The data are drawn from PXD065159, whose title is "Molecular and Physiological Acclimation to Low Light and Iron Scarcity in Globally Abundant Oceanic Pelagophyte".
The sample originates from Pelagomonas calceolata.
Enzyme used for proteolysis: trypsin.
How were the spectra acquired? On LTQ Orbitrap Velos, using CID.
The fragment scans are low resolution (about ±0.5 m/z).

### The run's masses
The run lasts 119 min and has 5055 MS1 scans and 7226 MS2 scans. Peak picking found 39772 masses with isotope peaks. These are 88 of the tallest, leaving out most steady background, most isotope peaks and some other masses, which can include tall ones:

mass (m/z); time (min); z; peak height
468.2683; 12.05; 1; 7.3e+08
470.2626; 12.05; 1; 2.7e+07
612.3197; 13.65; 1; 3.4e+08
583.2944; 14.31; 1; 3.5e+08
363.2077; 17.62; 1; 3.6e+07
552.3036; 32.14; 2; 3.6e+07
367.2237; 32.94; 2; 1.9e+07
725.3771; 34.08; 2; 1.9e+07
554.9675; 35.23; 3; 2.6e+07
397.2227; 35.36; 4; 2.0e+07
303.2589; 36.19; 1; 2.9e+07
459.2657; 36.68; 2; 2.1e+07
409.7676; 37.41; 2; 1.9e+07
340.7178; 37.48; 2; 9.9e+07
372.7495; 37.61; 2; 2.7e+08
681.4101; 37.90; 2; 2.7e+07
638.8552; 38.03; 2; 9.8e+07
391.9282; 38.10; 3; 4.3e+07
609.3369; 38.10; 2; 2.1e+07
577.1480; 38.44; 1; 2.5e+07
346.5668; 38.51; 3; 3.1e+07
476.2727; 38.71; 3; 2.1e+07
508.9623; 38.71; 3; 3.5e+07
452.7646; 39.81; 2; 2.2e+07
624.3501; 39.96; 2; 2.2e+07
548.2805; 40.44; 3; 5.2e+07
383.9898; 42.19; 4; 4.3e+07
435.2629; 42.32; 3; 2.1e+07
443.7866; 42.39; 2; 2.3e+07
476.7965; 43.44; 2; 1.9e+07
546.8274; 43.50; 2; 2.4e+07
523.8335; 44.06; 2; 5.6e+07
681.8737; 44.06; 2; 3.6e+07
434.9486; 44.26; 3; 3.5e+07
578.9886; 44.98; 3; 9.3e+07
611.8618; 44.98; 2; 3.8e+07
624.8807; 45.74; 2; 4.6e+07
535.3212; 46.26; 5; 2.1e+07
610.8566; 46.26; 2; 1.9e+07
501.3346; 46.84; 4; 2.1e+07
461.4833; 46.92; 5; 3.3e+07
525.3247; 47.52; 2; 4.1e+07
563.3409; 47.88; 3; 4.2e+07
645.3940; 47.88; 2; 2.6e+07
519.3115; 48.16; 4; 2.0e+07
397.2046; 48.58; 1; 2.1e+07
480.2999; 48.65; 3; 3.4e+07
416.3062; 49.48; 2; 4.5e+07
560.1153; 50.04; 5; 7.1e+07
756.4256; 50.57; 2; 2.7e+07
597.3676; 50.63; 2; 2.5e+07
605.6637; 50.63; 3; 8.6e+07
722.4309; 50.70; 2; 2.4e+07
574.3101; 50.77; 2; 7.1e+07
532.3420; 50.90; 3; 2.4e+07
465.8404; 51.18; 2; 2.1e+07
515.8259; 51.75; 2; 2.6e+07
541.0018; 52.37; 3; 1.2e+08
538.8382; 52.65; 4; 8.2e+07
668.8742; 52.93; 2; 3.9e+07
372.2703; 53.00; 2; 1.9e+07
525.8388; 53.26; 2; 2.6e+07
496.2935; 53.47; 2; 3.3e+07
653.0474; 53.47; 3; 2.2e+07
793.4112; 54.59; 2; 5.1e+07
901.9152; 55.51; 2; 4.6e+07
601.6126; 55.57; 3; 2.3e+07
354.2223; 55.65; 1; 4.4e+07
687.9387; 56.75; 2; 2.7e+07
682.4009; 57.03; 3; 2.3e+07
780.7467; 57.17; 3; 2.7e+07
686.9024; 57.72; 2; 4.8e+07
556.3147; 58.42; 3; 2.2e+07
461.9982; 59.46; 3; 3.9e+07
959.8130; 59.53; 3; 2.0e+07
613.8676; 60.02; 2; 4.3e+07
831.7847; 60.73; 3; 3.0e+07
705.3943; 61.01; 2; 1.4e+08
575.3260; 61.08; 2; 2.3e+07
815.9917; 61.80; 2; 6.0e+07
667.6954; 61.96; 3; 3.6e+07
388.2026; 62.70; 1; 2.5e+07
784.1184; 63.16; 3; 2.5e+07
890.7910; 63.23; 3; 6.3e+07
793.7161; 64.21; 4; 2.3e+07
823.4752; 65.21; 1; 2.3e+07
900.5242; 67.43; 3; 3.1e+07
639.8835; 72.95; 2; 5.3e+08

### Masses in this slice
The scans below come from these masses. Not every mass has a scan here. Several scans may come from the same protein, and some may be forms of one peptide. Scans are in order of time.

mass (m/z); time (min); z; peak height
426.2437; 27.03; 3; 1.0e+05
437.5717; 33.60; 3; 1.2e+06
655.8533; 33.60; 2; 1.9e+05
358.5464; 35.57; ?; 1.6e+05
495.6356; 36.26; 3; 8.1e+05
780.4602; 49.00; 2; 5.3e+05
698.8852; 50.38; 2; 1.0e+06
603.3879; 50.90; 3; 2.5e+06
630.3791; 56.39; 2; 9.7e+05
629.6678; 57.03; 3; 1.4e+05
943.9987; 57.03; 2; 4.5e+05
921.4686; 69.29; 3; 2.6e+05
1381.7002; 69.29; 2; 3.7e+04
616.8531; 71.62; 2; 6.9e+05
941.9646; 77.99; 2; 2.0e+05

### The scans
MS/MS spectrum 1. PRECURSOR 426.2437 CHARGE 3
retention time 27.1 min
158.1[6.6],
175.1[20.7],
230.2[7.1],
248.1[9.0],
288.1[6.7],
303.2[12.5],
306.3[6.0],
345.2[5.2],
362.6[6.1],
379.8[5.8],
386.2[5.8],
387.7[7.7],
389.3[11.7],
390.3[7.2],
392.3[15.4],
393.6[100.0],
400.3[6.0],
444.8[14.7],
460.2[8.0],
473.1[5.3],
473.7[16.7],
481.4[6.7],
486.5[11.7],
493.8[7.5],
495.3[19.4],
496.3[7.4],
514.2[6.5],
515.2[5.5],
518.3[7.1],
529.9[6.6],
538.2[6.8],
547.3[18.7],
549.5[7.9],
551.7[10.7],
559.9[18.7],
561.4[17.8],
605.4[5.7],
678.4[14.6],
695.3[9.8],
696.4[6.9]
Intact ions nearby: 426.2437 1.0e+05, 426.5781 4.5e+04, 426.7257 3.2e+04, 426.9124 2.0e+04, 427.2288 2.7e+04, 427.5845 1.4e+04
Assignments: y1 +R at 175.1; y2 +L at 288.1; y3 +T at 389.3; y4 +E at 518.3; y5 +S at 605.4; y5^2 at 303.2; b1 +[+229.1629]-R at 386.2; b6^2 at 444.8; b7^2 +T at 495.3; b8^2 +L at 551.7; y1-NH3 at 158.1; b7-H2O^2 at 486.5
Putative peptide: [+229.1629]-RGQTSETLR
Assignment confidence: 99%
From: WW domain-containing protein (PECAL_6P18170, A0A8J2X4E7)

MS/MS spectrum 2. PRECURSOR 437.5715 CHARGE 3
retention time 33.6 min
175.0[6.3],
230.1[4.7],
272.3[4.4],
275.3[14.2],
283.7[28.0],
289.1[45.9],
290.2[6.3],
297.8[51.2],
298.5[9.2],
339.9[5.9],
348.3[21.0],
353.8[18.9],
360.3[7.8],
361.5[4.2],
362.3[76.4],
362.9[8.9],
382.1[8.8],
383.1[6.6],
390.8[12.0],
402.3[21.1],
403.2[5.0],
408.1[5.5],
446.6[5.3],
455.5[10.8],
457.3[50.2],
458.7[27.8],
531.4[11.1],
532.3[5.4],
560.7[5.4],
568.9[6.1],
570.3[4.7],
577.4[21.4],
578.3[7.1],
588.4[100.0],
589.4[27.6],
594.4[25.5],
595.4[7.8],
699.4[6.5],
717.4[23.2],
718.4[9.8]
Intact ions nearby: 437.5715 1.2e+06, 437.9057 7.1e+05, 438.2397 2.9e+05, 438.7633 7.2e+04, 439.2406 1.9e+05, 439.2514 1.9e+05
Assignments: y1 +R at 175.0; y2 +N at 289.1; y3 +I at 402.3; y4 +E at 531.4; y5 +G at 588.4; y6 +E at 717.4; b2 +[+229.1629]-IN at 457.3; b3 +H at 594.4; b3^2 at 297.8; b4^2 +E at 362.3; b5^2 +G at 390.8; b6^2 +E at 455.5; b8^2 +IN at 568.9; y5-H2O at 570.3; y6-H2O at 699.4; b3-NH3 at 577.4; y3 M+1 at 403.2; b3-NH3 M+1 at 578.3; y5 M+1 at 589.4; b3 M+1 at 595.4; y6 M+1 at 718.4
Putative peptide: [+229.1629]-INHEGEINR
Assignment confidence: 99%
From: Histone-binding protein RBBP4 N-terminal domain-containing protein (PCAL00307_LOCUS9094, A0A7S3ZU30)

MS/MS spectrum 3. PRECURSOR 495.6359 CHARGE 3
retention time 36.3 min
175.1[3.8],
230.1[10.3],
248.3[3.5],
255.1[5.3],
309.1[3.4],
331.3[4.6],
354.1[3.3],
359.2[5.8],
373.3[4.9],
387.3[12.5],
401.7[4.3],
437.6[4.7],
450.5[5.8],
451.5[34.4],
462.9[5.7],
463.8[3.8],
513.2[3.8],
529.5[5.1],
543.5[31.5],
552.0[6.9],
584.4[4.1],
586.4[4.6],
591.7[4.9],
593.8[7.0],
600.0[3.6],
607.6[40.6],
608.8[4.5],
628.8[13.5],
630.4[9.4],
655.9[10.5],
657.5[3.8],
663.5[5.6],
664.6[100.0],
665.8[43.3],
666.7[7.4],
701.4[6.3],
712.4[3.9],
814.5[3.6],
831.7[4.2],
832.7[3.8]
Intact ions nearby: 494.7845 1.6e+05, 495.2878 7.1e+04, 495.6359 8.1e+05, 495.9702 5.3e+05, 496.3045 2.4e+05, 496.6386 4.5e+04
Assignments: y1 +R at 175.1; y4 +LQP at 513.2; y5 +A at 584.4; y6 +Q at 712.4; y8^2 +K[+229.1629]E at 600.0; b3^2 +[+229.1629]-GK[+229.1629]E at 387.3; b4^2 +Q at 451.5; b6^2 +AL at 543.5; b7^2 +Q at 607.6; b8^2 +P at 655.9; y2-NH3 at 255.1
Putative peptide: [+229.1629]-GK[+229.1629]EQALQPR
Assignment confidence: 99%
From: Uncharacterized protein (PECAL_6P07180, A0A8J2T0N3)

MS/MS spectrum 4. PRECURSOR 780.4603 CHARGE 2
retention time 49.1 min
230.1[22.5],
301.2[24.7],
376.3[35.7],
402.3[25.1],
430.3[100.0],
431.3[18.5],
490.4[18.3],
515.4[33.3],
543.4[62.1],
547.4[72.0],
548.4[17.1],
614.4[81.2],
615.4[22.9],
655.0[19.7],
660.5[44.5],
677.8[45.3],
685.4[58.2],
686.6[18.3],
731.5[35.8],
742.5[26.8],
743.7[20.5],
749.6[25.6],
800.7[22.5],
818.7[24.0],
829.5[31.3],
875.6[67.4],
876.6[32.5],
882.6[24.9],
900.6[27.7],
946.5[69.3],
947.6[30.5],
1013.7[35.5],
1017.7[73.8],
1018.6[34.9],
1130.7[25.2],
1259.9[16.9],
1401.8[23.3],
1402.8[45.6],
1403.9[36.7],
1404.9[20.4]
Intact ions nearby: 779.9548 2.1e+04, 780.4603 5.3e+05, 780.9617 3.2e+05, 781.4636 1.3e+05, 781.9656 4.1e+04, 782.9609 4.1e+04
Assignments: y1 +K[+229.1629] at 376.3; y2 +N at 490.4; y3 +G at 547.4; y4 +I at 660.5; y5 +A at 731.5; y7 +GS at 875.6; y8 +A at 946.5; y9 +A at 1017.7; y10 +I at 1130.7; y11 +E at 1259.9; b1 +[+229.1629]-A at 301.2; b2 +E at 430.3; b3 +I at 543.4; b4 +A at 614.4; b5 +A at 685.4; b6 +G at 742.5; b7 +S at 829.5; b8 +A at 900.6; b9 +I at 1013.7; b8-H2O at 882.6; a2 at 402.3; a3 at 515.4; b2 M+1 at 431.3; y3 M+1 at 548.4; b4 M+1 at 615.4; b5 M+1 at 686.6; y7 M+1 at 876.6; y8 M+1 at 947.6; y9 M+1 at 1018.6
Putative peptide: [+229.1629]-AEIAAGSAIGNK[+229.1629]
Assignment confidence: 99%
From: Adenylate kinase active site lid domain-containing protein (PECAL_3P06760, A0A8J2SMP2)

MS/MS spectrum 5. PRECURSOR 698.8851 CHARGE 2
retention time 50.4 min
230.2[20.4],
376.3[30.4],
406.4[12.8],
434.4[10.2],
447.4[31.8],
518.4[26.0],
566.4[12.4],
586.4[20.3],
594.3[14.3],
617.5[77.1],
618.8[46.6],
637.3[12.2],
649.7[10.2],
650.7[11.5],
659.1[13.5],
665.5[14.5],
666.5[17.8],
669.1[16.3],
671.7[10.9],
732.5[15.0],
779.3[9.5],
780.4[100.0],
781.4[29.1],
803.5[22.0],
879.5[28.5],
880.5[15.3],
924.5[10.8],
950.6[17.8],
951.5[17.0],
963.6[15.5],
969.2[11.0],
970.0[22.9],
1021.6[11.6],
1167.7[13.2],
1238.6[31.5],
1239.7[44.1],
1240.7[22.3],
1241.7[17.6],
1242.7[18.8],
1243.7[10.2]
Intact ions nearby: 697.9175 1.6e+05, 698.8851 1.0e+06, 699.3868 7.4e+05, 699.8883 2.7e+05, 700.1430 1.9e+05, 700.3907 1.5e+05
Assignments: y1 +K[+229.1629] at 376.3; y2 +A at 447.4; y3 +A at 518.4; y4 +V at 617.5; y5 +D at 732.5; y6 +A at 803.5; y7 +C[+57.0215] at 963.6; b2 +[+229.1629]-GF at 434.4; b3 +C[+57.0215] at 594.3; b4 +A at 665.5; b5 +D at 780.4; b6 +V at 879.5; b7 +A at 950.6; b8 +A at 1021.6; a2 at 406.4; a3 at 566.4; b5 M+1 at 781.4; b6 M+1 at 880.5
Putative peptide: [+229.1629]-GFC[+57.0215]ADVAAK[+229.1629]
Assignment confidence: 99%
From: threonine--tRNA ligase (PCAL00307_LOCUS22450, A0A7S4A901)

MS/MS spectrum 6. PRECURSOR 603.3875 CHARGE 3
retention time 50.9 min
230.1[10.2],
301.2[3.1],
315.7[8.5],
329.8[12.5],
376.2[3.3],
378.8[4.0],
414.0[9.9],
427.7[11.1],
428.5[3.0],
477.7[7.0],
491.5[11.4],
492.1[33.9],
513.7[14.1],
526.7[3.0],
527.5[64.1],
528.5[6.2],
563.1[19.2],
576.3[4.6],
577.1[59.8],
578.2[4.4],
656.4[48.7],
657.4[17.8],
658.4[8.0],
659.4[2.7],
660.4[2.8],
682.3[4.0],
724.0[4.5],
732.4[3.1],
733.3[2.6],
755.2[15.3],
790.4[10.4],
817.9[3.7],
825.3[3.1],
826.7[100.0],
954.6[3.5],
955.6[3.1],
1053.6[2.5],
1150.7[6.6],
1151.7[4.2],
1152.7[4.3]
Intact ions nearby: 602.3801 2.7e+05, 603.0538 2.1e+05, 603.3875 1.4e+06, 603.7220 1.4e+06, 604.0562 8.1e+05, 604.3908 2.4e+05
Assignments: y6 at 656.4; y8^2 +AV at 414.0; y9 +Q at 954.6; y9^2 at 477.7; y11 +PV at 1150.7; b1 +[+229.1629]-A at 301.2; b2^2 +K[+229.1629] at 329.8; b4^2 +PV at 427.7; b5^2 +Q at 492.1; b7 +AV at 1152.7; b7^2 at 577.1; b10^2 +PLT at 732.4; y10^2 or b6^2 at 527.5; y6 M+1 at 657.4; y11 M+1 at 1151.7
Putative peptide: [+229.1629]-AK[+229.1629]PVQAVPLTIGR
Assignment confidence: 99%
From: CCR4-NOT transcription complex subunit 3 (PECAL_2P18820, A0A8J2SF95)

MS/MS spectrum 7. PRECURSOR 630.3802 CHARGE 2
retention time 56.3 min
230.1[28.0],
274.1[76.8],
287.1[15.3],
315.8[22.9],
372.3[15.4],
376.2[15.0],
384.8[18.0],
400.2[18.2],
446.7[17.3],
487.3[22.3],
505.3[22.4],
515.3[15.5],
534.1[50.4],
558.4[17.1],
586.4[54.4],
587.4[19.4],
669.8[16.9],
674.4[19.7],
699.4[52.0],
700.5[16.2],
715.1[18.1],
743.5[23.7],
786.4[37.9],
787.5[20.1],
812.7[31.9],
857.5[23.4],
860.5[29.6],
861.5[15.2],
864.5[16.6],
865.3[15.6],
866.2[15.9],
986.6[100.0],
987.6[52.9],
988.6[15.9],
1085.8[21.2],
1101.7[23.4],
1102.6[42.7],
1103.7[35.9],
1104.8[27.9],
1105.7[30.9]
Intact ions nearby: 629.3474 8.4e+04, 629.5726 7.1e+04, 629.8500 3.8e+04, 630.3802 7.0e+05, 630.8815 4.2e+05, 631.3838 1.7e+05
Assignments: y2 +VR at 274.1; y6 at 674.4; y8 +SV at 860.5; b1 +[+229.1629]-G at 287.1; b2 +L at 400.2; b3 +S at 487.3; b4 +V at 586.4; b5 +I at 699.4; b6 +S at 786.4; b7 +A at 857.5; b8 +E at 986.6; a2 at 372.3; a4 at 558.4; b4 M+1 at 587.4; b5 M+1 at 700.5; b6 M+1 at 787.5; y8 M+1 at 861.5; b8 M+1 at 987.6
Putative peptide: [+229.1629]-GLSVISAEVR
Assignment confidence: 99%
From: Dihydrolipoamide acetyltransferase component of pyruvate dehydrogenase complex (PECAL_1P25950, A0A8J2SEJ5)

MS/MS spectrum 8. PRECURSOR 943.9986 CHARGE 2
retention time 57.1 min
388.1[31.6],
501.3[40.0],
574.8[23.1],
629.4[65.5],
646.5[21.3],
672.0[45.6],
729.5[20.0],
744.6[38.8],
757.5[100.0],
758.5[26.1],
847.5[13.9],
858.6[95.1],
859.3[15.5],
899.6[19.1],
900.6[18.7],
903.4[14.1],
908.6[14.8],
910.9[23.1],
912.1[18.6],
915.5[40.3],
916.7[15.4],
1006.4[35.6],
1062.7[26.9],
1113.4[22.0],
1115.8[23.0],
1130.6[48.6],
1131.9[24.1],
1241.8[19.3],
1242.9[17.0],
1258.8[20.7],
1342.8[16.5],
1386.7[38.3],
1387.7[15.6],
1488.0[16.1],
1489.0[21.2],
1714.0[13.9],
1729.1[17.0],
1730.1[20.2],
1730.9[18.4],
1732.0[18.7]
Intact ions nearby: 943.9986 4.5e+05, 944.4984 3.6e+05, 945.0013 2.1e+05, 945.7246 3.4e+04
Assignments: y8 at 847.5; y10 +WP at 1130.6; y11 +Q at 1258.8; y12 +Q at 1386.7; b2 +[+229.1629]-SA at 388.1; b3 +I at 501.3; b4 +Q at 629.4; b5 +Q at 757.5; a5 at 729.5; a6 at 915.5; b5 M+1 at 758.5; y12 M+1 at 1387.7
Putative peptide: [+229.1629]-SAIQQWPSTLGNEAR
Assignment confidence: 90%
From: Uncharacterized protein (PECAL_6P07180, A0A8J2T0N3)

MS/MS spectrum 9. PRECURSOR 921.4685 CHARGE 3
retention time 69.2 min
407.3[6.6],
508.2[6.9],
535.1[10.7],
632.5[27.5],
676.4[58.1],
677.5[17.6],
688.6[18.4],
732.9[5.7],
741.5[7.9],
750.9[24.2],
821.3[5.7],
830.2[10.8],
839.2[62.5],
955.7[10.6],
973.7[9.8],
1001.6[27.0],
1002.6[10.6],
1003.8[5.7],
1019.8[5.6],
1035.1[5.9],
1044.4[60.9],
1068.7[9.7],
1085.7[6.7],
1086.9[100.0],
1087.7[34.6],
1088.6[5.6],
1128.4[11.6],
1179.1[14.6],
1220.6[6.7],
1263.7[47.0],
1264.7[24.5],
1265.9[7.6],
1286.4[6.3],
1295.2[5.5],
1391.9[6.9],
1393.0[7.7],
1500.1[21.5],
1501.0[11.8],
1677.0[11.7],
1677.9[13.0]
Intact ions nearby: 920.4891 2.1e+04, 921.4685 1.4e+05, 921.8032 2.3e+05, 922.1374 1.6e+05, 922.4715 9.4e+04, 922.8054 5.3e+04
Assignments: y3 +TMR at 407.3; y4 +T at 508.2; y6 +PA at 676.4; y9 +EDV at 1019.8; y11 +PF at 1263.7; y11^2 at 632.5; y13 +GA at 1391.9; y16 +PTS at 1677.0; y16^2 at 839.2; b4 at 688.6; b7 +PST at 973.7; b8 +I at 1086.9; b13 at 1500.1; b18^2 at 1044.4; b20^2 +PA at 1128.4; b21^2 +T at 1179.1; y9-H2O at 1001.6; y16-H2O^2 at 830.2; b7-H2O at 955.7; b8-H2O at 1068.7; b13-H2O^2 at 741.5; b18-H2O^2 at 1035.1; y6 M+1 at 677.5; y9-H2O M+1 at 1002.6; b8 M+1 at 1087.7; y11 M+1 at 1264.7; b13 M+1 at 1501.0; y16 M+1 at 1677.9
Putative peptide: [+229.1629]-VPFDPSTIPTSGAPFEDVPATTMR
Assignment confidence: 90%
From: Dihydrolipoamide acetyltransferase component of pyruvate dehydrogenase complex (PECAL_1P25950, A0A8J2SEJ5)

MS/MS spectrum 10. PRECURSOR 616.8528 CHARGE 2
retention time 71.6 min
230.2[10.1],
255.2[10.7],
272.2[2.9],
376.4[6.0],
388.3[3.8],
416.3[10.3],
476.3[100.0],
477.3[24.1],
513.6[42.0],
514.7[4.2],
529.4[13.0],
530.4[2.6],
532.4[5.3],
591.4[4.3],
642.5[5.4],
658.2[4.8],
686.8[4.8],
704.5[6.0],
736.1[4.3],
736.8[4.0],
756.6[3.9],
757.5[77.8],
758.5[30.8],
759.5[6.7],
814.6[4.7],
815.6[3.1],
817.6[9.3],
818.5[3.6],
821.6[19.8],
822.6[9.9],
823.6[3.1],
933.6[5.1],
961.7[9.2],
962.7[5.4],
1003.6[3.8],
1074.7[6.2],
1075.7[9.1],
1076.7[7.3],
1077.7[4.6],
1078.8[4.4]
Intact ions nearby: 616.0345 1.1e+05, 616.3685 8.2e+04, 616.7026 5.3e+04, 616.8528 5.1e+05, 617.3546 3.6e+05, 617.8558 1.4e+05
Assignments: y2 +PR at 272.2; y4 +GF at 476.3; y5 +D at 591.4; y6 +L at 704.5; y7 +L at 817.6; b1 +[+229.1629]-W at 416.3; b2 +L at 529.4; b3 +L at 642.5; b4 +D at 757.5; b5 +G at 814.6; b6 +F at 961.7; y2-NH3 at 255.2; a1 at 388.3; a6 at 933.6; y4 M+1 at 477.3; b2 M+1 at 530.4; b4 M+1 at 758.5; b5 M+1 at 815.6; y7 M+1 at 818.5; b6 M+1 at 962.7
Putative peptide: [+229.1629]-WLLDGFPR
Assignment confidence: 99%
From: Adenylate kinase active site lid domain-containing protein (PECAL_3P06760, A0A8J2SMP2)

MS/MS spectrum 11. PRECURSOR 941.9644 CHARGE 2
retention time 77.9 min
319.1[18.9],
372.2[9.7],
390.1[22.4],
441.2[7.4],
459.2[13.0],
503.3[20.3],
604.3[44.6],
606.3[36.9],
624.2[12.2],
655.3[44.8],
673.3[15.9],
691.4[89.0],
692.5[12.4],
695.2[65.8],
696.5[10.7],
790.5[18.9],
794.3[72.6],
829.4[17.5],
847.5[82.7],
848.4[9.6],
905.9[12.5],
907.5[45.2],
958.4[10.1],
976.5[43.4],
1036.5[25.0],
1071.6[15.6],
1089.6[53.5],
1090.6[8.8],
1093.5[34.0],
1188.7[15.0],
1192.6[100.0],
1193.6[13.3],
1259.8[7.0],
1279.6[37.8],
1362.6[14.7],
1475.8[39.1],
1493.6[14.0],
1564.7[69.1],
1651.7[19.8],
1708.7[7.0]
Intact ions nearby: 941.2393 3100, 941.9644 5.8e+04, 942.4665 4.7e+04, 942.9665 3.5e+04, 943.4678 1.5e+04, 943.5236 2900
Assignments: y3 +SGR at 319.1; y5 +LA at 503.3; y6 +T at 604.3; y7 +S at 691.4; y8 +V at 790.5; y9 +G at 847.5; y10 +E at 976.5; y11 +L at 1089.6; y12 +V at 1188.7; y13 +A at 1259.8; b3 +[+42.0106]-MDT at 390.1; b5 +SF at 624.2; b6 +A at 695.2; b7 +V at 794.3; b8 +L at 907.5; b9 +E at 1036.5; b10 +G at 1093.5; b11 +V at 1192.6; b12 +S at 1279.6; b15 +TLA at 1564.7; b16 +S at 1651.7; b17 +G at 1708.7; y7-H2O at 673.3; y9-H2O at 829.4; y10-H2O at 958.4; y11-H2O at 1071.6; b4-H2O at 459.2; b5-H2O at 606.3; b13-H2O at 1362.6; b3-H2O or y4-H2O at 372.2; b14-H2O or y15-H2O at 1475.8; b14 or y15 at 1493.6; y7 M+1 at 692.5; y9 M+1 at 848.4; y11 M+1 at 1090.6; b11 M+1 at 1193.6
Putative peptide: [+42.0106]-MDTSFAVLEGVSTLASGR
Assignment confidence: 99%
From: Uncharacterized protein (PECAL_6P07180, A0A8J2T0N3)

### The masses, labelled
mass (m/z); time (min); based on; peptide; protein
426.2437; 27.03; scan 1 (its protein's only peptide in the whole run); [+229.1629]-RGQTSETLR; WW domain-containing protein (A0A8J2X4E7) (rests on one peptide)
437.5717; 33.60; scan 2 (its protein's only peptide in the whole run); [+229.1629]-INHEGEINR; Histone-binding protein RBBP4 N-terminal domain-containing protein (A0A7S3ZU30) (rests on one peptide)
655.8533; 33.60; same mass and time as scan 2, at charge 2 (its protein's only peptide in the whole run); [+229.1629]-INHEGEINR; Histone-binding protein RBBP4 N-terminal domain-containing protein (A0A7S3ZU30) (rests on one peptide)
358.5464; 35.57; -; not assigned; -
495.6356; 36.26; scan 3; [+229.1629]-GK[+229.1629]EQALQPR; Uncharacterized protein (A0A8J2T0N3)
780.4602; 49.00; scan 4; [+229.1629]-AEIAAGSAIGNK[+229.1629]; Adenylate kinase active site lid domain-containing protein (A0A8J2SMP2)
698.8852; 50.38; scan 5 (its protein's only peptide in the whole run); [+229.1629]-GFC[+57.0215]ADVAAK[+229.1629]; threonine--tRNA ligase (A0A7S4A901) (rests on one peptide)
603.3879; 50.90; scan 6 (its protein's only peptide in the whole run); [+229.1629]-AK[+229.1629]PVQAVPLTIGR; CCR4-NOT transcription complex subunit 3 (A0A8J2SF95) (rests on one peptide)
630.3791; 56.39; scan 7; [+229.1629]-GLSVISAEVR; Dihydrolipoamide acetyltransferase component of pyruvate dehydrogenase complex (A0A8J2SEJ5)
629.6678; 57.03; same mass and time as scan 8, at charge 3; [+229.1629]-SAIQQWPSTLGNEAR; Uncharacterized protein (A0A8J2T0N3)
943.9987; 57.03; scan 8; [+229.1629]-SAIQQWPSTLGNEAR; Uncharacterized protein (A0A8J2T0N3)
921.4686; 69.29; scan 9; [+229.1629]-VPFDPSTIPTSGAPFEDVPATTMR; Dihydrolipoamide acetyltransferase component of pyruvate dehydrogenase complex (A0A8J2SEJ5)
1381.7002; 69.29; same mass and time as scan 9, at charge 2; [+229.1629]-VPFDPSTIPTSGAPFEDVPATTMR; Dihydrolipoamide acetyltransferase component of pyruvate dehydrogenase complex (A0A8J2SEJ5)
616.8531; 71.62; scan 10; [+229.1629]-WLLDGFPR; Adenylate kinase active site lid domain-containing protein (A0A8J2SMP2)
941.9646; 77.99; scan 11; [+42.0106]-MDTSFAVLEGVSTLASGR; Uncharacterized protein (A0A8J2T0N3)

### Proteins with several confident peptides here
- Scans 3, 8 and 11: 3 peptides of Uncharacterized protein (PECAL_6P07180, A0A8J2T0N3). These scans cover residues 1-18, 63-71 and 313-327 of its 1895 residues.
- Scans 4 and 10: 2 peptides of Adenylate kinase active site lid domain-containing protein (PECAL_3P06760, A0A8J2SMP2). These scans cover residues 42-53 and 86-93 of its 176 residues.
- Scans 7 and 9: 2 peptides of Dihydrolipoamide acetyltransferase component of pyruvate dehydrogenase complex (PECAL_1P25950, A0A8J2SEJ5). These scans cover residues 194-217 and 319-328 of its 431 residues.